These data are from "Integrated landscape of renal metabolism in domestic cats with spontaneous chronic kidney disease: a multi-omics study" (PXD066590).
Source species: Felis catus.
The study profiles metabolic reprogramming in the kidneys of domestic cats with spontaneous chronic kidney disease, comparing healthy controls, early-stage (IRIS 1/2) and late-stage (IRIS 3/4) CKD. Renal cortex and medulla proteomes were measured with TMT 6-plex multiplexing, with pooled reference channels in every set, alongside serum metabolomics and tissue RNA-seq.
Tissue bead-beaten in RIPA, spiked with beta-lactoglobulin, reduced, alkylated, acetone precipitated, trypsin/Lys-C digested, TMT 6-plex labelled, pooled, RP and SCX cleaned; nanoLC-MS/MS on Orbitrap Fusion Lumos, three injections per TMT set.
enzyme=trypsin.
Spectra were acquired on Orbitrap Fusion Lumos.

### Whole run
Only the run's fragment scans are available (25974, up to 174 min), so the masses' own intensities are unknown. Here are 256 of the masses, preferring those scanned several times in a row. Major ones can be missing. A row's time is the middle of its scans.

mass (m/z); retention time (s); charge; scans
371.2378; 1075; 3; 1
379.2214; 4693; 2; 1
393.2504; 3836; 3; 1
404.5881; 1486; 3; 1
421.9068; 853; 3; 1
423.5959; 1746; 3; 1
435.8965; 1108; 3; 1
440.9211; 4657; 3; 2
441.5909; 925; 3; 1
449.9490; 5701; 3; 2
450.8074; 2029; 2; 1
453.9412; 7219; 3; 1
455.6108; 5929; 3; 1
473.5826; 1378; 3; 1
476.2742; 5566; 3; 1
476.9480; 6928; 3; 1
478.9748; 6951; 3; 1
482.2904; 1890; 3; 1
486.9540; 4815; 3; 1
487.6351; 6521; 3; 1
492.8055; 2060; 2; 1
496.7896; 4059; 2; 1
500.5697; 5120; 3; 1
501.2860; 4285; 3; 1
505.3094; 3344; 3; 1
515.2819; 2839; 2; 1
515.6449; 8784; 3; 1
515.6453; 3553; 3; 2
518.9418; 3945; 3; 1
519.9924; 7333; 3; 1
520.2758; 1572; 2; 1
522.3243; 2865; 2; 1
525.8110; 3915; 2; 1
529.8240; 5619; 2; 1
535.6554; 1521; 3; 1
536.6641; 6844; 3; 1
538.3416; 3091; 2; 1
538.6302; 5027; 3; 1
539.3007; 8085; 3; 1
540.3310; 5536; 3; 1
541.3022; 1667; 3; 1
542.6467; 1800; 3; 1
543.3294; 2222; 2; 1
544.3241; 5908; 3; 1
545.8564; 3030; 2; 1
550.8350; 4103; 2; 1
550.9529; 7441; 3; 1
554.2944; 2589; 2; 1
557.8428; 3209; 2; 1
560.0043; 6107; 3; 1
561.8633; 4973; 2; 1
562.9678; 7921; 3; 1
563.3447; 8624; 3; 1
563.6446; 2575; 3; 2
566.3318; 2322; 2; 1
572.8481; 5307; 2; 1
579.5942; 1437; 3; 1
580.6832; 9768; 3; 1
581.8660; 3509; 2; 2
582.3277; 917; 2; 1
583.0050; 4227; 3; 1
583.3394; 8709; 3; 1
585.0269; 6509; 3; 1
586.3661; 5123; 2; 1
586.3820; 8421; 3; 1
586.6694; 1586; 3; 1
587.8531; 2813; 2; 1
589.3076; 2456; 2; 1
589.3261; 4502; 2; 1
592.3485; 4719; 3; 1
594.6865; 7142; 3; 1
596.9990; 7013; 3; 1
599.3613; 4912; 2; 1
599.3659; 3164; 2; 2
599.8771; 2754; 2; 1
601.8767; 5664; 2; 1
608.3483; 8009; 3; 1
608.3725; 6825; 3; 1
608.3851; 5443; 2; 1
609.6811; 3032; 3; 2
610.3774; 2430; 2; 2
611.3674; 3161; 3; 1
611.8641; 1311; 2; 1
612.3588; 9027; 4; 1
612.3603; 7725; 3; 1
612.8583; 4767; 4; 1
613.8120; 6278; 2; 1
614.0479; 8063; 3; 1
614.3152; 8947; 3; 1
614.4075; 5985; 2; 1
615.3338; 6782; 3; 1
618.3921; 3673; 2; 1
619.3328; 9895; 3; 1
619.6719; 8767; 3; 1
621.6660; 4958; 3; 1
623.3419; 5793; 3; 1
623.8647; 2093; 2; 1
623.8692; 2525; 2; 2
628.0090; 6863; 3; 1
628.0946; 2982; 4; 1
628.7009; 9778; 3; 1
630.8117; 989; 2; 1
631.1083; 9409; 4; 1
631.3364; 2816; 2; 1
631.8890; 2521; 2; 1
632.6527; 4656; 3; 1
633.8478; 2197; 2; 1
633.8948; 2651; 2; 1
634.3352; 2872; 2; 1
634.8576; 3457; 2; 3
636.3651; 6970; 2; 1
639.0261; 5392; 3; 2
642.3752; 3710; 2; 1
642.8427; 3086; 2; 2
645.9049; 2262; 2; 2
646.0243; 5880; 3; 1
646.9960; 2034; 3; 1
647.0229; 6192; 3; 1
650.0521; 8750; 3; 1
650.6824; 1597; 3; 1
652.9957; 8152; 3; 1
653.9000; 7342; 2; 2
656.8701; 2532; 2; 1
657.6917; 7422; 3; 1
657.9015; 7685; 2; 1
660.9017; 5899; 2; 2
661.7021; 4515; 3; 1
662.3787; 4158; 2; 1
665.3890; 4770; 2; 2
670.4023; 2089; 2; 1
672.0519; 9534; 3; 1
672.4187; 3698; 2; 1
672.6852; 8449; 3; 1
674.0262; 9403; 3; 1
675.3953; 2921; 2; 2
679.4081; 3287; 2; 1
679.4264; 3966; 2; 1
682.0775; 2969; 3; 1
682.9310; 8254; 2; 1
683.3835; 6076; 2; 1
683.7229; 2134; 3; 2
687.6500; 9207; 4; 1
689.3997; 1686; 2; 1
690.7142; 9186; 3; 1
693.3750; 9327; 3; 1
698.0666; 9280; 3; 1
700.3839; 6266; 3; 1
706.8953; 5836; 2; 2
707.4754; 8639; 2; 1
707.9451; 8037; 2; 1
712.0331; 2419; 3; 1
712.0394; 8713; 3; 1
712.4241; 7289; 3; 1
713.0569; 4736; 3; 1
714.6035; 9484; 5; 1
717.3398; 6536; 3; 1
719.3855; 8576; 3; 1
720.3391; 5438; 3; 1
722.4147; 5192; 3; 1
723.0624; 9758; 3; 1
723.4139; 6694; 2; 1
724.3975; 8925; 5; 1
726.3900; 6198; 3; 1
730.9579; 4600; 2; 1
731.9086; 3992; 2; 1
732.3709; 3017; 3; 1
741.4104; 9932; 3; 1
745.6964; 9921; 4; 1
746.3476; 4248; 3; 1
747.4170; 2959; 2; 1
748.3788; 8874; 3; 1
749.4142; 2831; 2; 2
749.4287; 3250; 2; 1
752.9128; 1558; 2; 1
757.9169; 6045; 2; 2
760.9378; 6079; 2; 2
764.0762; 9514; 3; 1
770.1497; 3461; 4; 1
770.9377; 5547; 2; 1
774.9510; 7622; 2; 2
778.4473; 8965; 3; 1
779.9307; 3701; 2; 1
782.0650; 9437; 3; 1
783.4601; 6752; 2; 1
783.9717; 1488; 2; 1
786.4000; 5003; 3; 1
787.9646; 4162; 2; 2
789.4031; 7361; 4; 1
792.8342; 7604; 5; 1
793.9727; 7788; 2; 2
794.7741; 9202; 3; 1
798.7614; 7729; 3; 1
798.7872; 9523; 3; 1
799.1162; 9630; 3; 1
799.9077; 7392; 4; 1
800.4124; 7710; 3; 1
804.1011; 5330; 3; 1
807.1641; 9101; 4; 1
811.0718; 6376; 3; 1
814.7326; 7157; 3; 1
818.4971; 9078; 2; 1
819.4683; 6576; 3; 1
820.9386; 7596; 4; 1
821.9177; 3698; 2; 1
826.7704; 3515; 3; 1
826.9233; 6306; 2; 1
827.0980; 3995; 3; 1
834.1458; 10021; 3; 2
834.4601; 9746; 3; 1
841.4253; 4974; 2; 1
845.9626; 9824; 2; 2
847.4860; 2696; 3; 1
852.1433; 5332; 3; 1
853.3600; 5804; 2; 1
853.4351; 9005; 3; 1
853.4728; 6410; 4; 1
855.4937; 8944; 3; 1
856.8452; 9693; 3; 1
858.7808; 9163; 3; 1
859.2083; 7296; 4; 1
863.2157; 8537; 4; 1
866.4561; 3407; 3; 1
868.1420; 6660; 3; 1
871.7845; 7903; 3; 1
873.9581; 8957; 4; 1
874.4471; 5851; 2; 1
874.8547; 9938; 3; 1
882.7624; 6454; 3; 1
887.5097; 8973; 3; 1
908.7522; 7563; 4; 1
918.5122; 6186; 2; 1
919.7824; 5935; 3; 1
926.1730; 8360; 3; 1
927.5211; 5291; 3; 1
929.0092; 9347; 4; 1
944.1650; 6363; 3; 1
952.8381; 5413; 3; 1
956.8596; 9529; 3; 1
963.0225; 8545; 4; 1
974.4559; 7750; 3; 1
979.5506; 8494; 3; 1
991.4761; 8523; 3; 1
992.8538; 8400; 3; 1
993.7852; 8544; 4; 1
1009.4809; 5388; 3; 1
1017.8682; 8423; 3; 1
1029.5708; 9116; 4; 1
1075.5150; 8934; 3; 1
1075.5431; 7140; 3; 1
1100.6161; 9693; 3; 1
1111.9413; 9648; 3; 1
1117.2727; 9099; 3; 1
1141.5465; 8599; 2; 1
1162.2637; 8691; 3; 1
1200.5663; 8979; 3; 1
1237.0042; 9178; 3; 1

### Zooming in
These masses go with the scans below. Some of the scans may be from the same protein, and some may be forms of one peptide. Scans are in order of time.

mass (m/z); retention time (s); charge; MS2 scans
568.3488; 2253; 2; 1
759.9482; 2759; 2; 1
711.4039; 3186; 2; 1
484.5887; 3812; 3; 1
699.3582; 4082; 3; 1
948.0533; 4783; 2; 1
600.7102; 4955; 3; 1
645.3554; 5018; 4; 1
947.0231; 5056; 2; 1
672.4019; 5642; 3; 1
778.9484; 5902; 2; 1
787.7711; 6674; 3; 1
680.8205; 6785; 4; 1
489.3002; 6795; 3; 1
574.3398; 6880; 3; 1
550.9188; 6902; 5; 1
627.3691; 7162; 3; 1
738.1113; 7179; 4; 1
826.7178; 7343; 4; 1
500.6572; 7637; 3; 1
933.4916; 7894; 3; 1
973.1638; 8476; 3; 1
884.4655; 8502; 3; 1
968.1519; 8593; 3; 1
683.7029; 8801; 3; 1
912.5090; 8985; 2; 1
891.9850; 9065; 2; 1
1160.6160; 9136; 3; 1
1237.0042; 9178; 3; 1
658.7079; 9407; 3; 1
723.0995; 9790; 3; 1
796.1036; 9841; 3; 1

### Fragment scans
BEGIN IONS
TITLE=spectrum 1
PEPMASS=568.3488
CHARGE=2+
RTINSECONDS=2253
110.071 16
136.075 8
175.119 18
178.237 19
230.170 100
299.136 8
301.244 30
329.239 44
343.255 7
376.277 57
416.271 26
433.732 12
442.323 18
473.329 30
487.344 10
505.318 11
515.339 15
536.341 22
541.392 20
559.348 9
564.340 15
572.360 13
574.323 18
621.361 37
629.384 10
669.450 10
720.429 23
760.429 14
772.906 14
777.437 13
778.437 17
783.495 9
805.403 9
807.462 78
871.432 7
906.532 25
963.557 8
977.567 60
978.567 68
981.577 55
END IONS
Marked peaks: 230.170 (whole tag) | 301.244 (a1) | 329.239 (b1) | 376.277 (y1) | 416.271 (b2) | 487.344 (a3) | 515.339 (b3) | 559.348 (prec-H2O(2+)) | 564.340 (y3) | 572.360 (b4) | 621.361 (y4) | 629.384 (b5) | 720.429 (y5) | 760.429 (b6) | 807.462 (y6)
Assignment: [TMT6plex]-VSVGGMK[TMT6plex]
Estimated probability: 0.99
Further peaks fit a co-eluting peptide: [TMT6plex]-VLVQNAAGSQEK[TMT6plex], charge 3, m/z 568.00; its peaks: 442.323 (b2) | 505.318 (y2) | 541.392 (b3) | 669.450 (b4) | 777.437 (y5) | 783.495 (b5)

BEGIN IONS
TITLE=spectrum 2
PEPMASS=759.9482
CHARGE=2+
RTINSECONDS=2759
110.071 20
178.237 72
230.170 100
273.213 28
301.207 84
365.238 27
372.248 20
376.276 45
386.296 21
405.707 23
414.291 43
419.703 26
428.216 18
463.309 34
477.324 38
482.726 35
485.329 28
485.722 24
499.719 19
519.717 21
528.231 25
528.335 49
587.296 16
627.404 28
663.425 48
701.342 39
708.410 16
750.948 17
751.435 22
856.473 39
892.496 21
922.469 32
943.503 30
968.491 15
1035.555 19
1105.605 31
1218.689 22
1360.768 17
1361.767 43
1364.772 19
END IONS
Marked peaks: none
Assignment: unknown

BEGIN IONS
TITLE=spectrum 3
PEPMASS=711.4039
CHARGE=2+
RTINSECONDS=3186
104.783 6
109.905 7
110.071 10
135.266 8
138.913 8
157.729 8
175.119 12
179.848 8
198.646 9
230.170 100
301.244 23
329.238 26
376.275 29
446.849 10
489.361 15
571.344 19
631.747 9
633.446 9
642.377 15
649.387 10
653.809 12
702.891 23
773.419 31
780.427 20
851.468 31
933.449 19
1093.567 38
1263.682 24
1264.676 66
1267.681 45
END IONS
Marked peaks: 230.170 (whole tag) | 301.244 (a1) | 329.238 (b1) | 376.275 (y1) | 489.361 (y2) | 571.344 (b3) | 642.377 (b4) | 649.387 (y3) | 702.891 (prec-NH3(2+)) | 773.419 (b5) | 780.427 (y4) | 851.468 (y5) | 933.449 (b6) | 1093.567 (y7)
Assignment: [TMT6plex]-VNQAMC[Carbamidomethyl]LK[TMT6plex]
Estimated probability: 0.99

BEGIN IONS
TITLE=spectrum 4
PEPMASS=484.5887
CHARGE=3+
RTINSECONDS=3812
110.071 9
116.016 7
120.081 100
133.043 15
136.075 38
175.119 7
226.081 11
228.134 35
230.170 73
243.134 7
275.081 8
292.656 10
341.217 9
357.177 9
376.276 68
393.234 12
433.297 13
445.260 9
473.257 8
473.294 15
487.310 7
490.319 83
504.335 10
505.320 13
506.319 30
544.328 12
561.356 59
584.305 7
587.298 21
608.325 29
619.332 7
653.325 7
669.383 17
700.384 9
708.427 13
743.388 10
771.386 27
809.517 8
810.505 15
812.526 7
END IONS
Marked peaks: 120.081 (imm(F)) | 133.043 (imm(C(cam))) | 228.134 (b2) | 230.170 (whole tag) | 243.134 (int IE) | 275.081 (int NC[Carbamidomethyl]) | 341.217 (b3) | 357.177 (int NIE) | 376.276 (y1) | 473.294 (y2-NH3) | 490.319 (y2) | 544.328 (y3-NH3) | 561.356 (y3) | 584.305 (b5) | 708.427 (y4)
Assignment: INIENC[Carbamidomethyl]FANK[TMT6plex]
Estimated probability: 0.99

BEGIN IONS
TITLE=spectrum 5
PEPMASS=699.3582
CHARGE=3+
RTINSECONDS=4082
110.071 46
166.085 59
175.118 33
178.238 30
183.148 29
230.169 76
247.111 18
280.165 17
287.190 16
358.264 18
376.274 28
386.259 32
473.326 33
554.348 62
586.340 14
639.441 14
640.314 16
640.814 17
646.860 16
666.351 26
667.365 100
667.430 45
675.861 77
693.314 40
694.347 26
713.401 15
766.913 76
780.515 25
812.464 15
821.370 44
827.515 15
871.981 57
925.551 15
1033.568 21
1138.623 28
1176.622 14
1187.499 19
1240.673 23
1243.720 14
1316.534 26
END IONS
Marked peaks: 110.071 (imm(H)) | 175.118 (y1) | 230.169 (whole tag) | 287.190 (b1) | 358.264 (a2) | 386.259 (b2) | 554.348 (b4) | 667.430 (b5) | 693.314 (y5) | 780.515 (b6) | 821.370 (y6) | 1138.623 (b9) | 1187.499 (y9) | 1316.534 (y10)
Assignment: [TMT6plex]-GVPALIENDHQMNC[Carbamidomethyl]IR
Estimated probability: 0.99

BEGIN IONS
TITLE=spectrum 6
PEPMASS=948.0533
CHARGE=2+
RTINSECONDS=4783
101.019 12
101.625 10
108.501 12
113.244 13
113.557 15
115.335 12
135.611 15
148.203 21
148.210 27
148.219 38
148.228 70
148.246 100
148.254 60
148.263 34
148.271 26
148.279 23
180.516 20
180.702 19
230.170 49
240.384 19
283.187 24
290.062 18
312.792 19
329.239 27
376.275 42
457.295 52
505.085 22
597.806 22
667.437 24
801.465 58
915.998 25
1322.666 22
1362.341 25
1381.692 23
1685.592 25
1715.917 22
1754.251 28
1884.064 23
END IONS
Marked peaks: 230.170 (whole tag) | 329.239 (b1) | 376.275 (y1) | 457.295 (b2) | 667.437 (b4) | 801.465 (y5)
Assignment: [TMT6plex]-VQPLVEAQPNVDK[TMT6plex]
Estimated probability: 0.90

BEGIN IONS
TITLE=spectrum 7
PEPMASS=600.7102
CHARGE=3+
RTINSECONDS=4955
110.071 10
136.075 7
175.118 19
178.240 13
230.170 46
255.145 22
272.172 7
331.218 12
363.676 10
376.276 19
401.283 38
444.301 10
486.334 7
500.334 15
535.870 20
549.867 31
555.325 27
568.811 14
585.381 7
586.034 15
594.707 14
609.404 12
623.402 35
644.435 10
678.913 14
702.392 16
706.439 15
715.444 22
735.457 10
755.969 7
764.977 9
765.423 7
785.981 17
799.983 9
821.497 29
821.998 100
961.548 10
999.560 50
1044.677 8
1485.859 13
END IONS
Marked peaks: 175.118 (y1) | 230.170 (whole tag) | 255.145 (y2-NH3) | 272.172 (y2) | 331.218 (b1) | 401.283 (b3(2+)) | 444.301 (b2) | 500.334 (b5(2+)) | 549.867 (b6(2+)) | 555.325 (y5) | 594.707 (prec-H2O(3+)) | 623.402 (b7(2+)) | 678.913 (y10(2+)) | 702.392 (y6) | 706.439 (b9-H2O(2+)) | 715.444 (b9(2+)) | 735.457 (y11(2+)) | 755.969 (b10-H2O(2+)) | 764.977 (b10(2+)) | 999.560 (y9)
Assignment: [TMT6plex]-TLK[TMT6plex]PTVFPSVPR
Estimated probability: 0.99

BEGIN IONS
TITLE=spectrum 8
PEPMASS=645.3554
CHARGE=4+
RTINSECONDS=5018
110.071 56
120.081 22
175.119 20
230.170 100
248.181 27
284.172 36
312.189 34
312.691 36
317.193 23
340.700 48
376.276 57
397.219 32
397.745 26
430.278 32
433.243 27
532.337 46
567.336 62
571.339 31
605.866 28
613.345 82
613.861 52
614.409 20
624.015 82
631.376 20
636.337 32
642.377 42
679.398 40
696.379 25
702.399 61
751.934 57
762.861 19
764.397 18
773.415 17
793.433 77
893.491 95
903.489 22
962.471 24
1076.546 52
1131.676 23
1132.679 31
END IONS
Relative to scan 3, the neutral mass is about 1156.60 Da heavier. Recurring here: that scan's b3, b4 and b5.
Marked peaks: 110.071 (imm(H)) | 175.119 (y1) | 230.170 (whole tag) | 284.172 (y5(2+)) | 317.193 (y3) | 397.219 (y7(2+)) | 430.278 (y4) | 567.336 (y5) | 571.339 (b3) | 631.376 (int C[Carbamidomethyl]LK[TMT6plex]) | 642.377 (b4) | 696.379 (y6) | 702.399 (b8(2+)) | 751.934 (b9(2+)) | 773.415 (b5) | 793.433 (y7) | 893.491 (b12(2+)) | 962.471 (y9-NH3) | 1076.546 (y10)
Assignment: [TMT6plex]-VNQAMC[Carbamidomethyl]LK[TMT6plex]VPADPEHLAAR
Estimated probability: 0.99

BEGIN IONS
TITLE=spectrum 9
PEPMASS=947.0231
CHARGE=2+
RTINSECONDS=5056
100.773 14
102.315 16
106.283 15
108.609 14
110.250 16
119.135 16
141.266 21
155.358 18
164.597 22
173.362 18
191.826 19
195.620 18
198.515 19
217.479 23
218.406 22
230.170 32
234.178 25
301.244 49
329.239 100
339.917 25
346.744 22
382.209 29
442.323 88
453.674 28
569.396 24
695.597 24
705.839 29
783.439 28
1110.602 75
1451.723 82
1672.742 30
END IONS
Marked peaks: 230.170 (whole tag) | 301.244 (a1) | 329.239 (b1) | 382.209 (int PANV) | 442.323 (b2) | 783.439 (b5) | 1110.602 (y11) | 1451.723 (y14)
Assignment: [TMT6plex]-VIPEDGLAAQNPANVR
Estimated probability: 0.60
Not ruled out: none of these (prob. 0.40)

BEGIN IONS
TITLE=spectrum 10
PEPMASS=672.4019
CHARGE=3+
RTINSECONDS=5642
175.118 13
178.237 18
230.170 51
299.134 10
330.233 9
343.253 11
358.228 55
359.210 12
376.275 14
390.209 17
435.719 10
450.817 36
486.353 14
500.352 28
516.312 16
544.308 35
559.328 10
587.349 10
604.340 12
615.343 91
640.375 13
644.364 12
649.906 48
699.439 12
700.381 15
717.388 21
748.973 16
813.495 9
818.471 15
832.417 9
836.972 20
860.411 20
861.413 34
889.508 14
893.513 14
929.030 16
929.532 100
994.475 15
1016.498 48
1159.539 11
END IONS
Marked peaks: 175.118 (y1) | 230.170 (whole tag) | 343.253 (b1) | 390.209 (y4) | 450.817 (b4(2+)) | 500.352 (b5(2+)) | 649.906 (b8(2+)) | 699.439 (b9(2+)) | 717.388 (y7) | 748.973 (b10(2+)) | 813.495 (b11(2+)) | 832.417 (y8) | 836.972 (y14(2+)) | 1016.498 (y10)
Assignment: [TMT6plex]-LSLK[TMT6plex]VPSDVVEGSAR
Estimated probability: 0.99

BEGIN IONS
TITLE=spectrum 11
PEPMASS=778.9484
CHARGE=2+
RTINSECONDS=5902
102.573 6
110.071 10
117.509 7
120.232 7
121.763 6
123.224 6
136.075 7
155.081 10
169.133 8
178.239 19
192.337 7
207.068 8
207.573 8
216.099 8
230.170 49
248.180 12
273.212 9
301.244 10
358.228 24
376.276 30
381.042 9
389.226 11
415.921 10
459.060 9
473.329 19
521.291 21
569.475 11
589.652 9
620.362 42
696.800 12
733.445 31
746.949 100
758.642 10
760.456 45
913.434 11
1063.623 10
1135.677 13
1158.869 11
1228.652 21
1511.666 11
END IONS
Marked peaks: 136.075 (imm(Y)) | 230.170 (whole tag) | 358.228 (b1) | 376.276 (y1) | 521.291 (b2) | 620.362 (b3) | 733.445 (b4) | 746.949 (prec-CH4SO(2+)) | 760.456 (y5-CH4SO) | 1135.677 (y8-CH4SO)
Assignment: [TMT6plex]-QYVIPGM[Oxidation]FK[TMT6plex]
Estimated probability: 0.98

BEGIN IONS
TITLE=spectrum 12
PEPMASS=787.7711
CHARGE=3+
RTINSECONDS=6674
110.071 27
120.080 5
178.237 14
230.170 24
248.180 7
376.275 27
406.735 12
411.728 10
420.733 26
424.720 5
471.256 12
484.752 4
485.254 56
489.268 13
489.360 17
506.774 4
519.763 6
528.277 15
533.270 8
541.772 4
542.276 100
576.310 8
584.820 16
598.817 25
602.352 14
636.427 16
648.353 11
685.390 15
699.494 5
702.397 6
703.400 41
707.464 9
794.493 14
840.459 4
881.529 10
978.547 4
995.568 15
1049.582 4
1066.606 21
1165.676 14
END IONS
Marked peaks: 110.071 (imm(H)) | 120.080 (imm(F)) | 230.170 (whole tag) | 376.275 (y1) | 411.728 (b6-H2O(2+)) | 420.733 (b6(2+)) | 471.256 (b3-H2O) | 485.254 (b7(2+)) | 489.268 (b3) | 489.360 (y2) | 533.270 (b8-H2O(2+)) | 542.276 (b8(2+)) | 598.817 (b9(2+)) | 602.352 (b4) | 636.427 (y3) | 648.353 (b10(2+)) | 685.390 (b5-H2O) | 703.400 (b5) | 707.464 (y4) | 794.493 (y5) | 840.459 (b6) | 881.529 (y6) | 978.547 (y7-NH3) | 995.568 (y7) | 1049.582 (y8-NH3) | 1066.606 (y8) | 1165.676 (y9)
Assignment: [TMT6plex]-GAMLTHENIVANSSAFLK[TMT6plex]
Estimated probability: 0.99

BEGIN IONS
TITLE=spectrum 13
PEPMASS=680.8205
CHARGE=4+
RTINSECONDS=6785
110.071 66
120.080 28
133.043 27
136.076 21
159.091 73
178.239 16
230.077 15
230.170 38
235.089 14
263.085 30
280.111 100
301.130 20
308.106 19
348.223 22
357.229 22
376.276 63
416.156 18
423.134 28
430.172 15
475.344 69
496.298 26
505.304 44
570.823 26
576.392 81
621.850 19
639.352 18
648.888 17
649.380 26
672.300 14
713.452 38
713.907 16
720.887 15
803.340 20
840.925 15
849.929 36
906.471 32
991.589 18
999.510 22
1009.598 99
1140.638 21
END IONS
Marked peaks: 110.071 (imm(H)) | 120.080 (imm(F)) | 133.043 (a1) | 136.076 (imm(Y)) | 159.091 (imm(W)) | 230.077 (int DN) | 230.170 (whole tag) | 280.111 (a2) | 301.130 (int NW) | 308.106 (b2) | 348.223 (y4-H2O(2+)) | 357.229 (y4(2+)) | 376.276 (y1) | 416.156 (int DNW) | 423.134 (b3) | 430.172 (int EYH) | 475.344 (y2) | 496.298 (y7-H2O(2+)) | 505.304 (y7(2+)) | 570.823 (y8(2+)) | 576.392 (y3) | 639.352 (y9(2+)) | 713.452 (y4) | 720.887 (y10(2+)) | 840.925 (y12-H2O(2+)) | 849.929 (y12(2+)) | 906.471 (y13(2+)) | 991.589 (y7-H2O) | 999.510 (y14(2+)) | 1009.598 (y7) | 1140.638 (y8)
Assignment: C[Carbamidomethyl]FDNWWLEEYHMPAQHTVK[TMT6plex]
Estimated probability: 0.99

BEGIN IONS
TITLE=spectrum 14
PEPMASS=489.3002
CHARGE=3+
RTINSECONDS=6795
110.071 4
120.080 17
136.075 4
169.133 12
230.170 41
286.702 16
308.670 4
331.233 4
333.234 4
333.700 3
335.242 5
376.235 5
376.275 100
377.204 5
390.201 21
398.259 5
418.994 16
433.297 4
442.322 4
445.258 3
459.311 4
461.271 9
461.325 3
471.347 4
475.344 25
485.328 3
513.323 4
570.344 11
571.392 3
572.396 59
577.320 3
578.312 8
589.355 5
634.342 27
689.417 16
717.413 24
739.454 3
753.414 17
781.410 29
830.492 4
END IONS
Marked peaks: 120.080 (imm(F)) | 230.170 (whole tag) | 286.702 (y3(2+)) | 376.275 (y1) | 377.204 (b1) | 475.344 (y2) | 513.323 (b3-CH4SO) | 570.344 (b4-CH4SO) | 572.396 (y3) | 577.320 (b3) | 634.342 (b4) | 717.413 (b5-CH4SO) | 753.414 (a5) | 781.410 (b5) | 830.492 (b6-CH4SO)
Assignment: [TMT6plex]-M[Oxidation]ISGFIPVK[TMT6plex]
Estimated probability: 0.99

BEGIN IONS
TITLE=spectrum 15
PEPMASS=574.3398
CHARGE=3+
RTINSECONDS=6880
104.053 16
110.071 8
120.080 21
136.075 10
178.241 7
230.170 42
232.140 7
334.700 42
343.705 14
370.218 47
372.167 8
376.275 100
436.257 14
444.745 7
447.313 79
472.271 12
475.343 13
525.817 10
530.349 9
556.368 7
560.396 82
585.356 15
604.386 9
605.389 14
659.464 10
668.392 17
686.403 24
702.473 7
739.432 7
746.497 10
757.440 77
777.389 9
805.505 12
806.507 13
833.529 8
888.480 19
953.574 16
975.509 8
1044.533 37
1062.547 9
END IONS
Marked peaks: 104.053 (imm(M)) | 230.170 (whole tag) | 376.275 (y1) | 447.313 (y2) | 472.271 (b2) | 560.396 (y3) | 585.356 (b3) | 659.464 (y4) | 668.392 (b4-H2O) | 686.403 (b4) | 739.432 (b5-H2O) | 746.497 (y5) | 757.440 (b5) | 833.529 (y6) | 888.480 (b6) | 975.509 (b7) | 1044.533 (b8-H2O) | 1062.547 (b8)
Assignment: [TMT6plex]-NQLTAMSSVLAK[TMT6plex]
Estimated probability: 0.99

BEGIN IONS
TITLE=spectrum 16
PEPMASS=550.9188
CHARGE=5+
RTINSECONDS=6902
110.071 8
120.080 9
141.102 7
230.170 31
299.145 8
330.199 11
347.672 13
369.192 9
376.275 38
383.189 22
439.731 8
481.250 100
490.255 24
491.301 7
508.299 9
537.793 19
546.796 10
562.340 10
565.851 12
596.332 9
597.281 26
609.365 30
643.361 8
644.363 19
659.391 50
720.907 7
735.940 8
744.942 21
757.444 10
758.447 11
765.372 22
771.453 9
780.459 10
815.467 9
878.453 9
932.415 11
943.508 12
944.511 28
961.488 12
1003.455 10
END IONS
Marked peaks: 110.071 (imm(H)) | 230.170 (whole tag) | 299.145 (b3(2+)) | 330.199 (y4(2+)) | 347.672 (b4(2+)) | 376.275 (y1) | 383.189 (b5(2+)) | 439.731 (b6(2+)) | 481.250 (b7-H2O(2+)) | 490.255 (b7(2+)) | 491.301 (y2) | 537.793 (b8-H2O(2+)) | 546.796 (b8(2+)) | 562.340 (y3) | 565.851 (y6(2+)) | 596.332 (b9(2+)) | 597.281 (b3) | 609.365 (y7(2+)) | 659.391 (y4) | 735.940 (y10-H2O(2+)) | 744.942 (y10(2+)) | 765.372 (b5) | 771.453 (y11-H2O(2+)) | 780.459 (y11(2+)) | 878.453 (b6) | 961.488 (b7-H2O)
Assignment: [TMT6plex]-HDDPALTLVAGLTSNK[TMT6plex]PADK[TMT6plex]
Estimated probability: 0.99

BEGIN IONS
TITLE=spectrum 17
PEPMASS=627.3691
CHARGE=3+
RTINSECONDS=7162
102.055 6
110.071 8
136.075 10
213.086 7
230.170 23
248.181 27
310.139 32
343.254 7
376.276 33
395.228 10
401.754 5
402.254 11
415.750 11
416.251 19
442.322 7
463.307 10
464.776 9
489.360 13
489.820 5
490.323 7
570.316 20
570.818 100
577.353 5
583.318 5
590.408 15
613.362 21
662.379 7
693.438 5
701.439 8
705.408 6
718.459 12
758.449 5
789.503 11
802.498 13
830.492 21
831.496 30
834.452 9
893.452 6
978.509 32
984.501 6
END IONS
Marked peaks: 102.055 (imm(E)) | 230.170 (whole tag) | 376.276 (y1) | 489.360 (y2) | 490.323 (b2) | 577.353 (b3) | 590.408 (y3) | 701.439 (y4-NH3) | 705.408 (b4) | 718.459 (y4) | 789.503 (y5) | 834.452 (b5) | 978.509 (b7)
Assignment: [TMT6plex]-FLSQESGIAQTLK[TMT6plex]
Estimated probability: 0.98

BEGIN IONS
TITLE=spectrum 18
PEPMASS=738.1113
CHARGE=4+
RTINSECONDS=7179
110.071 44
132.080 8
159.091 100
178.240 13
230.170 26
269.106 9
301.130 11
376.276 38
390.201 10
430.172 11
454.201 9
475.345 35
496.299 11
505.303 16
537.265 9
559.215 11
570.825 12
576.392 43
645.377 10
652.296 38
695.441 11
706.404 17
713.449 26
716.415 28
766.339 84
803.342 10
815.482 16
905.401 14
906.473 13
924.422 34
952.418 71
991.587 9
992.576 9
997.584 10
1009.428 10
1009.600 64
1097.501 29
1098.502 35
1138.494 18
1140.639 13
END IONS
Compared with scan 13, this peptide measures about 229.16 Da heavier. The peaks in common include scan 13's y2, y3, y4, y7, y7(2+), y8, y8(2+) and y13(2+). Shifted by that mass: scan 13's b2 to 537.265, b3 to 652.296.
Marked peaks: 110.071 (imm(H)) | 159.091 (imm(W)) | 230.170 (whole tag) | 269.106 (int HM) | 301.130 (int NW) | 376.276 (y1) | 390.201 (b1) | 430.172 (int EYH) | 475.345 (y2) | 496.299 (y7-H2O(2+)) | 505.303 (y7(2+)) | 537.265 (b2) | 559.215 (int EEYH) | 570.825 (y8(2+)) | 576.392 (y3) | 652.296 (b3) | 695.441 (y4-H2O) | 713.449 (y4) | 766.339 (b4) | 905.401 (b11(2+)) | 906.473 (y13(2+)) | 924.422 (a5) | 952.418 (b5) | 991.587 (y7-H2O) | 992.576 (y7-NH3) | 1009.600 (y7) | 1138.494 (b6) | 1140.639 (y8)
Assignment: [TMT6plex]-C[Carbamidomethyl]FDNWWLEEYHMPAQHTVK[TMT6plex]
Estimated probability: 0.99
Further peaks fit a co-eluting peptide: [TMT6plex]-TVTNAVVTVPAYFNDSQR, charge 3, m/z 737.73; its peaks: 645.377 (b4) | 716.415 (b5) | 815.482 (b6) | 1097.501 (y9)

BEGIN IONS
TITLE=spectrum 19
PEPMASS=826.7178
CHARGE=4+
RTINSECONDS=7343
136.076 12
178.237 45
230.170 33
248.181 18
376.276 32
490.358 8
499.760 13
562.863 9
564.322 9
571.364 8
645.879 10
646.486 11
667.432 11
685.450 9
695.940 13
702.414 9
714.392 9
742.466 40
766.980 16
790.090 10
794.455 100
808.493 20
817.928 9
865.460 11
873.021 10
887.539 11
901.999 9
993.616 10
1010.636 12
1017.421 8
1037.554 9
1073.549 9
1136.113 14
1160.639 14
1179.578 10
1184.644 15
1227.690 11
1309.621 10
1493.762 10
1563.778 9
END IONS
Marked peaks: 230.170 (whole tag) | 376.276 (y1) | 667.432 (y10(2+)) | 685.450 (b5) | 695.940 (y11(2+)) | 742.466 (b6) | 766.980 (y13(2+)) | 790.090 (y22(3+)) | 873.021 (y15(2+)) | 993.616 (y7-NH3) | 1010.636 (y7) | 1136.113 (y21(2+)) | 1184.644 (y22(2+)) | 1227.690 (b11-H2O)
Assignment: [TMT6plex]-LTAGLGPPPPDGEAGPDAAGPLLPGRPQVK[TMT6plex]
Estimated probability: 0.90

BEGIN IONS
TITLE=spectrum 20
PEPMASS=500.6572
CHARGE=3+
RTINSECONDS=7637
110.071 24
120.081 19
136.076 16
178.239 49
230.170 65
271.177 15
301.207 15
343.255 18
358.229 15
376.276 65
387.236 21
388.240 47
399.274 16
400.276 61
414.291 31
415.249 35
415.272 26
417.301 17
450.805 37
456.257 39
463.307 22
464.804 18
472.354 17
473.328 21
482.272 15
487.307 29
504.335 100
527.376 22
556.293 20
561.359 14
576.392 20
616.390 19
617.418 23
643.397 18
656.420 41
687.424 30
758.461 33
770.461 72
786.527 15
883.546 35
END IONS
Marked peaks: 230.170 (whole tag) | 301.207 (b1) | 376.276 (y1) | 414.291 (b2) | 504.335 (y2) | 527.376 (b3) | 617.418 (y3) | 656.420 (b4) | 770.461 (b5) | 883.546 (b6)
Assignment: [TMT6plex]-AIIENLIQK[TMT6plex]
Estimated probability: 0.99

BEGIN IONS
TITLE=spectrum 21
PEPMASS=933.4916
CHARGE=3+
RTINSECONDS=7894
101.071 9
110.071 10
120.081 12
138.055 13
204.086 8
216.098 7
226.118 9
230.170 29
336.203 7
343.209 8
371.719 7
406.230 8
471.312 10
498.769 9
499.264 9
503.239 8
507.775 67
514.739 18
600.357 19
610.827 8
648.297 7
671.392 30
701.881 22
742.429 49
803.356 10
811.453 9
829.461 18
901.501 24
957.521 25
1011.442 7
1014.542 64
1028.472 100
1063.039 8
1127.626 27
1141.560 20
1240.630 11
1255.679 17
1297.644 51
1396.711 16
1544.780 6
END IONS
Marked peaks: 101.071 (imm(Q)) | 110.071 (imm(H)) | 120.081 (imm(F)) | 216.098 (int SQ) | 226.118 (int PQ) | 230.170 (whole tag) | 343.209 (y3) | 471.312 (b2) | 503.239 (y4) | 514.739 (y8(2+)) | 600.357 (b3) | 671.392 (b4) | 742.429 (b5) | 803.356 (y6) | 811.453 (b6-H2O) | 829.461 (b6) | 957.521 (b7) | 1011.442 (y8-NH3) | 1014.542 (b8) | 1028.472 (y8) | 1127.626 (b9) | 1141.560 (y9) | 1240.630 (y10) | 1255.679 (b10) | 1297.644 (y11) | 1396.711 (y12)
Assignment: [TMT6plex]-IQEAASQGLQFVGVIPQYHC[Carbamidomethyl]PAR
Estimated probability: 0.99

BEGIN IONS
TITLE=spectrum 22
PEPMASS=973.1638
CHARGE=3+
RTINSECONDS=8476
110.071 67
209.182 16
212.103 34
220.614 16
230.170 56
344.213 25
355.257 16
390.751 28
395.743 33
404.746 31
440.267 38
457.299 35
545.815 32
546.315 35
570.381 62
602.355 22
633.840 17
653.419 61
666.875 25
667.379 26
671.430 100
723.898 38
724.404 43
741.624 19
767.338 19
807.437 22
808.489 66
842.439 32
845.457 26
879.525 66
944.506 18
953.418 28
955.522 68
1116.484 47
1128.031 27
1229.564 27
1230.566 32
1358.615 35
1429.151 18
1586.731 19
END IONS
Marked peaks: 110.071 (imm(H)) | 212.103 (int PN) | 230.170 (whole tag) | 344.213 (b1) | 395.743 (b5-H2O(2+)) | 404.746 (b5(2+)) | 440.267 (b6(2+)) | 457.299 (b2) | 545.815 (b8(2+)) | 546.315 (b8(2+) 13C) | 570.381 (b3) | 602.355 (b9(2+)) | 653.419 (b4-H2O) | 666.875 (b10(2+)) | 667.379 (b10(2+) 13C) | 671.430 (b4) | 723.898 (b11(2+)) | 724.404 (b11(2+) 13C) | 767.338 (y6) | 808.489 (b5) | 879.525 (b6) | 953.418 (y7) | 1116.484 (y8) | 1229.564 (y9) | 1230.566 (y9 13C) | 1358.615 (y10)
Assignment: [TMT6plex]-NIITHAPNLENIELYWNSYNNR
Estimated probability: 0.99

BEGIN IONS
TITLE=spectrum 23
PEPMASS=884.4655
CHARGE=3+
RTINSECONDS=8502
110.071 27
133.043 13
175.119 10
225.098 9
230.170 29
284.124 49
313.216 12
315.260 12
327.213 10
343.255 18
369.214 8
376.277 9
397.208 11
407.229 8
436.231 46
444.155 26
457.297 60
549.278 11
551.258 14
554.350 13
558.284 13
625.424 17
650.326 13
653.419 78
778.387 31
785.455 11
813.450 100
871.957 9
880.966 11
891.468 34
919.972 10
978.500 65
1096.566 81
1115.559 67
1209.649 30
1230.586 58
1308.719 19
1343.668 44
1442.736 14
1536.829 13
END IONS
Marked peaks: 110.071 (imm(H)) | 133.043 (imm(C(cam))) | 175.119 (y1) | 225.098 (int HS) | 230.170 (whole tag) | 284.124 (int PAD) | 315.260 (a1) | 343.255 (b1) | 397.208 (int PADL) | 436.231 (y3) | 444.155 (int C[Carbamidomethyl]PAD) | 457.297 (b2) | 549.278 (y9-H2O(2+)) | 551.258 (y4) | 554.350 (b3) | 558.284 (y9(2+)) | 625.424 (a4) | 650.326 (y5) | 653.419 (b4) | 778.387 (y6) | 785.455 (a5) | 813.450 (b5) | 871.957 (b14-H2O(2+)) | 880.966 (b14(2+)) | 891.468 (y7) | 919.972 (y16(2+)) | 978.500 (y8) | 1096.566 (b8) | 1115.559 (y9) | 1209.649 (b9) | 1230.586 (y10) | 1308.719 (b10) | 1343.668 (y11) | 1442.736 (y12) | 1536.829 (b12)
Assignment: [TMT6plex]-INPVC[Carbamidomethyl]PADLVIDHSIQVDFNR
Estimated probability: 0.99

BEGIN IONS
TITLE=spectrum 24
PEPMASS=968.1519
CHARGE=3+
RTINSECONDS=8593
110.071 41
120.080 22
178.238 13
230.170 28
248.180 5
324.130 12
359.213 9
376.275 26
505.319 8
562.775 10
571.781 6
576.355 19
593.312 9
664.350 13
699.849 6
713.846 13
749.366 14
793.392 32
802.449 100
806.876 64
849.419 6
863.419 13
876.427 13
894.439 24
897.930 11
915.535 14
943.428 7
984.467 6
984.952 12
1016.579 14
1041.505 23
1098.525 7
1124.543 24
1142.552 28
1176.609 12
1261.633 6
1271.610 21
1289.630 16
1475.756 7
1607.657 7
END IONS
Marked peaks: none
Assignment: none found
A peptide near this m/z would explain some peaks: [TMT6plex]-EFSAETFTFHADLC[Carbamidomethyl]TLPEAEK[TMT6plex], charge 3, m/z 967.82; its peaks: 376.275 (y1) | 505.319 (y2) | 576.355 (y3) | 593.312 (b3) | 664.350 (b4) | 793.392 (b5) | 802.449 (y5) | 894.439 (b6) | 915.535 (y6) | 1016.579 (y7) | 1041.505 (b7) | 1142.552 (b8) | 1176.609 (y8) | 1289.630 (b9) | 1475.756 (y11)

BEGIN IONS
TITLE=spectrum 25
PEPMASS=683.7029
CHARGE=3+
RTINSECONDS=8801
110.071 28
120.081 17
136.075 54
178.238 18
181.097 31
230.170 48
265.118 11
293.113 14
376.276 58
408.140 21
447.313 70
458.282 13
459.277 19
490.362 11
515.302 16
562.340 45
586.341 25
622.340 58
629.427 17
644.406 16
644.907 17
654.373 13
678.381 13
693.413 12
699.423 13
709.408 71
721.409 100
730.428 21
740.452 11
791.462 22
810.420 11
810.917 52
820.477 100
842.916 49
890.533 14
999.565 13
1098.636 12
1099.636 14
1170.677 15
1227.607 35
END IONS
Marked peaks: 120.081 (imm(F)) | 136.075 (imm(Y)) | 230.170 (whole tag) | 265.118 (int YE-CO) | 293.113 (int YE) | 376.276 (y1) | 408.140 (int YED) | 447.313 (y2) | 459.277 (b3) | 562.340 (y3) | 622.340 (b4) | 693.413 (a5) | 709.408 (y4) | 721.409 (b5) | 820.477 (b6) | 1227.607 (b9)
Assignment: [TMT6plex]-GTAYVVYEDIFDAK[TMT6plex]
Estimated probability: 0.99

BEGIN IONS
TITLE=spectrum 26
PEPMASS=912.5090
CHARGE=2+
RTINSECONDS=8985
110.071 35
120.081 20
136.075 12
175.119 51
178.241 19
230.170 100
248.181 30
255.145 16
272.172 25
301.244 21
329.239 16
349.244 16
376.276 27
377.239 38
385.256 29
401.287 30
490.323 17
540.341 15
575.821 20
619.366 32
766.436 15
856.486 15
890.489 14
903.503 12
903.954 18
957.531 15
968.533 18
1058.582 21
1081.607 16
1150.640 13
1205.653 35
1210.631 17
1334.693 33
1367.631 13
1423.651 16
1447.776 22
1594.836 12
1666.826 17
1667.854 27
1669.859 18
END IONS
Marked peaks: 120.081 (imm(F)) | 175.119 (y1) | 230.170 (whole tag) | 255.145 (y2-NH3) | 272.172 (y2) | 349.244 (a1) | 377.239 (b1) | 385.256 (y3) | 490.323 (b2) | 619.366 (b3) | 766.436 (b4) | 856.486 (y8) | 903.503 (prec-H2O(2+)) | 957.531 (y9) | 968.533 (b6) | 1058.582 (y10) | 1081.607 (b7) | 1150.640 (b8-H2O) | 1205.653 (y11) | 1334.693 (y12) | 1447.776 (y13)
Assignment: [TMT6plex]-FLEFTTLSAAELPR
Estimated probability: 0.99

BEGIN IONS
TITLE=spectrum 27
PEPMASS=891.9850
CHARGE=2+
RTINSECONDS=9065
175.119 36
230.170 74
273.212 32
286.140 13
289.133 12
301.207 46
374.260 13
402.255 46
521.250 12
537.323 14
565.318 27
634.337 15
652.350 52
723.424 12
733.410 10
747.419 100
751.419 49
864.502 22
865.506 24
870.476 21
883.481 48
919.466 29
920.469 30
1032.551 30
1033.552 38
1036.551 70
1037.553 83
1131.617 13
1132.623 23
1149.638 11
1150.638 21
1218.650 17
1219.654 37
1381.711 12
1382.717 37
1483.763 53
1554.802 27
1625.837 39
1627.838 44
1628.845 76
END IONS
Marked peaks: 175.119 (y1) | 230.170 (whole tag) | 273.212 (a1) | 286.140 (int LGD) | 289.133 (y2-NH3) | 301.207 (b1) | 374.260 (a2) | 402.255 (b2) | 521.250 (y5) | 537.323 (a3) | 565.318 (b3) | 634.337 (y6) | 652.350 (b4) | 723.424 (a5) | 733.410 (b5-H2O) | 747.419 (y7) | 751.419 (b5) | 864.502 (b6) | 865.506 (b6 13C) | 919.466 (y9) | 920.469 (y9 13C) | 1032.551 (y10) | 1033.552 (y10 13C) | 1036.551 (b8) | 1037.553 (b8 13C) | 1131.617 (y11) | 1149.638 (b9) | 1218.650 (y12) | 1381.711 (y13)
Assignment: [TMT6plex]-ATYSVLGDILGSAMR
Estimated probability: 0.99

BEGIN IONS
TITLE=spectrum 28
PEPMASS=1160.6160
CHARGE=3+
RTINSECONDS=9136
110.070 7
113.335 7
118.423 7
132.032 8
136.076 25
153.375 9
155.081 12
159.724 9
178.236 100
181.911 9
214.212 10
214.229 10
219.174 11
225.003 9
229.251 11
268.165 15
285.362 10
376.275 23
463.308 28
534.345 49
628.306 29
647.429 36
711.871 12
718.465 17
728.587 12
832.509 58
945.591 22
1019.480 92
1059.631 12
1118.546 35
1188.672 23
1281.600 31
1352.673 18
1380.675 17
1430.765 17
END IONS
Marked peaks: 136.076 (imm(Y)) | 155.081 (int GP) | 268.165 (int GPL) | 376.275 (y1) | 463.308 (y2) | 534.345 (y3) | 628.306 (b5) | 647.429 (y4) | 718.465 (y5) | 832.509 (y6) | 945.591 (y7) | 1019.480 (b8) | 1059.631 (y8) | 1118.546 (b9) | 1188.672 (y9) | 1281.600 (b10) | 1380.675 (b11) | 1430.765 (y11)
Assignment: NLREDYLDVYVFGVGPLVNQENINALASK[TMT6plex]
Estimated probability: 0.99

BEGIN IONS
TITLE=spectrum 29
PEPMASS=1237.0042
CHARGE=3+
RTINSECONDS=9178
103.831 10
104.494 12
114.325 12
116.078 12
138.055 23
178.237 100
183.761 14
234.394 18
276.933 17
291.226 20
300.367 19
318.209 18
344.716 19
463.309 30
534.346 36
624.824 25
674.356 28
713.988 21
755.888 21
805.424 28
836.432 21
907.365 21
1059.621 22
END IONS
Compared with scan 28, this peptide measures about 229.16 Da heavier. The peaks in common include that scan's y2, y3 and y8.
Marked peaks: 463.309 (y2) | 534.346 (y3) | 624.824 (b8(2+)) | 674.356 (b9(2+)) | 755.888 (b10(2+)) | 805.424 (b11(2+)) | 1059.621 (y8)
Assignment: [TMT6plex]-NLREDYLDVYVFGVGPLVNQENINALASK[TMT6plex]
Estimated probability: 0.90

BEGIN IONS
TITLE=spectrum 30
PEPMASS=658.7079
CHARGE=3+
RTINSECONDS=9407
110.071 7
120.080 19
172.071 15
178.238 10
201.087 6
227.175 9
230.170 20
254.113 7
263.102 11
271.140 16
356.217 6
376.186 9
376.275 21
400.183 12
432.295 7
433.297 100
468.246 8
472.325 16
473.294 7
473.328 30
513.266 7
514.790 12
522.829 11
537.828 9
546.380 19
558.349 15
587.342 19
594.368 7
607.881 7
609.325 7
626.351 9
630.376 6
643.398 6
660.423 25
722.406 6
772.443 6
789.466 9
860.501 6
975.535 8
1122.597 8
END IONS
Marked peaks: 120.080 (imm(F)) | 172.071 (b2) | 201.087 (int AE) | 227.175 (int IL) | 230.170 (whole tag) | 254.113 (b3-NH3) | 263.102 (int FD) | 271.140 (b3) | 356.217 (int EIL) | 376.186 (int LFD) | 376.275 (y1) | 400.183 (b4) | 433.297 (y2) | 513.266 (b5) | 546.380 (y3) | 609.325 (b6-NH3) | 626.351 (b6) | 643.398 (y4-NH3) | 660.423 (y4) | 722.406 (b7-NH3) | 772.443 (y5-NH3) | 789.466 (y5) | 860.501 (y6) | 975.535 (y7) | 1122.597 (y8)
Assignment: NGVEILLLFDAENLGK[TMT6plex]
Estimated probability: 0.99

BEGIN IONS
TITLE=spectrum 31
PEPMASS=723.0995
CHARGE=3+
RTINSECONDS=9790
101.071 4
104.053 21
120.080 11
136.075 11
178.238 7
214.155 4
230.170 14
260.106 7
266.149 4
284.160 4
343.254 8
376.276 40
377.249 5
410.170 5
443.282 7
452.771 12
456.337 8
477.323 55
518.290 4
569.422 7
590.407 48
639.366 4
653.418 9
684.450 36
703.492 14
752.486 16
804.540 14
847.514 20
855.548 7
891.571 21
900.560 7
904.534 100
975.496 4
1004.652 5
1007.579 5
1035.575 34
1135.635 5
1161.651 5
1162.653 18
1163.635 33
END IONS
Marked peaks: 101.071 (imm(Q)) | 104.053 (imm(M)) | 136.075 (imm(Y)) | 230.170 (whole tag) | 260.106 (int MQ) | 343.254 (b1) | 376.276 (y1) | 456.337 (b2) | 477.323 (y2) | 569.422 (b3) | 590.407 (y3) | 684.450 (b4) | 703.492 (y4) | 804.540 (y5) | 847.514 (b5) | 891.571 (y6) | 904.534 (b6) | 1004.652 (y7) | 1007.579 (a7) | 1035.575 (b7) | 1135.635 (a8) | 1163.635 (b8)
Assignment: [TMT6plex]-IILDYGMQISTLLTK[TMT6plex]
Estimated probability: 0.99

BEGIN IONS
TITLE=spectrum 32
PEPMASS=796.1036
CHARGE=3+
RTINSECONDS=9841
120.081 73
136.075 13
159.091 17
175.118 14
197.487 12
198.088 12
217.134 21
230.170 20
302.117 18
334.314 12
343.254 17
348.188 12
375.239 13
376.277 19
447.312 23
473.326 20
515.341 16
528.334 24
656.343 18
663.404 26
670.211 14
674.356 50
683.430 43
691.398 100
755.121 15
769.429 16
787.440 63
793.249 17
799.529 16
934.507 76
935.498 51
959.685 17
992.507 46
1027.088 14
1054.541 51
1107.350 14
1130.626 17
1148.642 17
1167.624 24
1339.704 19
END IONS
Marked peaks: 120.081 (imm(F)) | 159.091 (imm(W)) | 175.118 (y1) | 230.170 (whole tag) | 656.343 (b4-H2O) | 674.356 (b4) | 769.429 (b5-H2O) | 787.440 (b5) | 934.507 (b6) | 1054.541 (y8) | 1130.626 (b8-H2O) | 1148.642 (b8) | 1167.624 (y9) | 1339.704 (y11)
Assignment: [TMT6plex]-EEVSLFLTAIENSWIHLR
Estimated probability: 0.90

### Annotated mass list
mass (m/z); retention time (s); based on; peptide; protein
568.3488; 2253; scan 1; [TMT6plex]-VSVGGMK[TMT6plex]; CFB
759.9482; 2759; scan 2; unknown; -
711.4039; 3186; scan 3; [TMT6plex]-VNQAMC[Carbamidomethyl]LK[TMT6plex]; CRYL1
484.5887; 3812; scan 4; INIENC[Carbamidomethyl]FANK[TMT6plex]; PZP
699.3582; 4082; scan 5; [TMT6plex]-GVPALIENDHQMNC[Carbamidomethyl]IR; AGL
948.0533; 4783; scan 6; [TMT6plex]-VQPLVEAQPNVDK[TMT6plex]; OGDH
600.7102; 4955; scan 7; [TMT6plex]-TLK[TMT6plex]PTVFPSVPR; ACSL5
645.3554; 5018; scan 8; [TMT6plex]-VNQAMC[Carbamidomethyl]LK[TMT6plex]VPADPEHLAAR; CRYL1
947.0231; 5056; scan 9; [TMT6plex]-VIPEDGLAAQNPANVR (uncertain); OGDH, if the peptide is right
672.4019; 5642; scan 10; [TMT6plex]-LSLK[TMT6plex]VPSDVVEGSAR; PZP
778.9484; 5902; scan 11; [TMT6plex]-QYVIPGM[Oxidation]FK[TMT6plex]; ACO1
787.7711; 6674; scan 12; [TMT6plex]-GAMLTHENIVANSSAFLK[TMT6plex]; ACSL5
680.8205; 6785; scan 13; C[Carbamidomethyl]FDNWWLEEYHMPAQHTVK[TMT6plex]; PZP
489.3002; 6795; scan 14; [TMT6plex]-M[Oxidation]ISGFIPVK[TMT6plex]; PZP
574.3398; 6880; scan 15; [TMT6plex]-NQLTAMSSVLAK[TMT6plex]; EIF3A
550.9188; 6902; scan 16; [TMT6plex]-HDDPALTLVAGLTSNK[TMT6plex]PADK[TMT6plex]; PDXDC1
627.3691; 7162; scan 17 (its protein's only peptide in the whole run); [TMT6plex]-FLSQESGIAQTLK[TMT6plex]; ARHGAP18 (rests on one peptide)
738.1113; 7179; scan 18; [TMT6plex]-C[Carbamidomethyl]FDNWWLEEYHMPAQHTVK[TMT6plex]; PZP
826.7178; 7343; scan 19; [TMT6plex]-LTAGLGPPPPDGEAGPDAAGPLLPGRPQVK[TMT6plex]; CPD
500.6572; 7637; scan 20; [TMT6plex]-AIIENLIQK[TMT6plex]; CPD
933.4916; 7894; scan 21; [TMT6plex]-IQEAASQGLQFVGVIPQYHC[Carbamidomethyl]PAR; RFTN1
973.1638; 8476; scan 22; [TMT6plex]-NIITHAPNLENIELYWNSYNNR; NDRG2
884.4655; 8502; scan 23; [TMT6plex]-INPVC[Carbamidomethyl]PADLVIDHSIQVDFNR; ACO1
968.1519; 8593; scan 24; unknown; -
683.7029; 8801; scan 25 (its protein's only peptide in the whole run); [TMT6plex]-GTAYVVYEDIFDAK[TMT6plex]; SF3B6 (rests on one peptide)
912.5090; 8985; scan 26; [TMT6plex]-FLEFTTLSAAELPR; RFTN1
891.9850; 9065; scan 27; [TMT6plex]-ATYSVLGDILGSAMR; PZP
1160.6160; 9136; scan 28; NLREDYLDVYVFGVGPLVNQENINALASK[TMT6plex]; CFB
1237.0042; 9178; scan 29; [TMT6plex]-NLREDYLDVYVFGVGPLVNQENINALASK[TMT6plex]; CFB
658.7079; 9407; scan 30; NGVEILLLFDAENLGK[TMT6plex]; ACSL5
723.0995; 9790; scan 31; [TMT6plex]-IILDYGMQISTLLTK[TMT6plex]; PZP
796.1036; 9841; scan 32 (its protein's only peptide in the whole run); [TMT6plex]-EEVSLFLTAIENSWIHLR; METTL16 (rests on one peptide)

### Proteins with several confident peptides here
- Scans 1, 28 and 29: 2 peptides of Complement factor B (CFB, A0ABI7YSR0). These scans cover residues 417-445 and 539-545 of its 767 residues.
- Scans 3 and 8: 2 peptides of L-gulonate 3-dehydrogenase (CRYL1, A0ABI7YSW0). These scans cover residues 280-298 of its 319 residues.
- Scans 4, 10, 13, 14, 18, 27 and 31: 6 peptides of Pregnancy zone protein-like (PZP, A0ABI7YCX2). These scans cover residues 61-75, 429-447, 556-565, 938-967 and 1394-1402 of its 1485 residues.
- Scans 7, 12 and 30: 3 peptides of Long-chain-fatty-acid--CoA ligase (ACSL5, A0ABI7W132). These scans cover residues 279-294, 323-340 and 395-406 of its 736 residues.
- Scans 11 and 23: 2 peptides of Iron-responsive element-binding protein 1 (ACO1, A0ABI7X6T6). These scans cover residues 114-134 and 635-643 of its 922 residues.
- Scans 19 and 20: 2 peptides of Carboxypeptidase D (CPD, A0ABI8A8X7). These scans cover residues 101-130 and 1073-1081 of its 1375 residues.
- Scans 21 and 26: 2 peptides of Raftlin, lipid raft linker 1 (RFTN1, A0ABI7YLI6). These scans cover residues 70-83 and 178-200 of its 564 residues.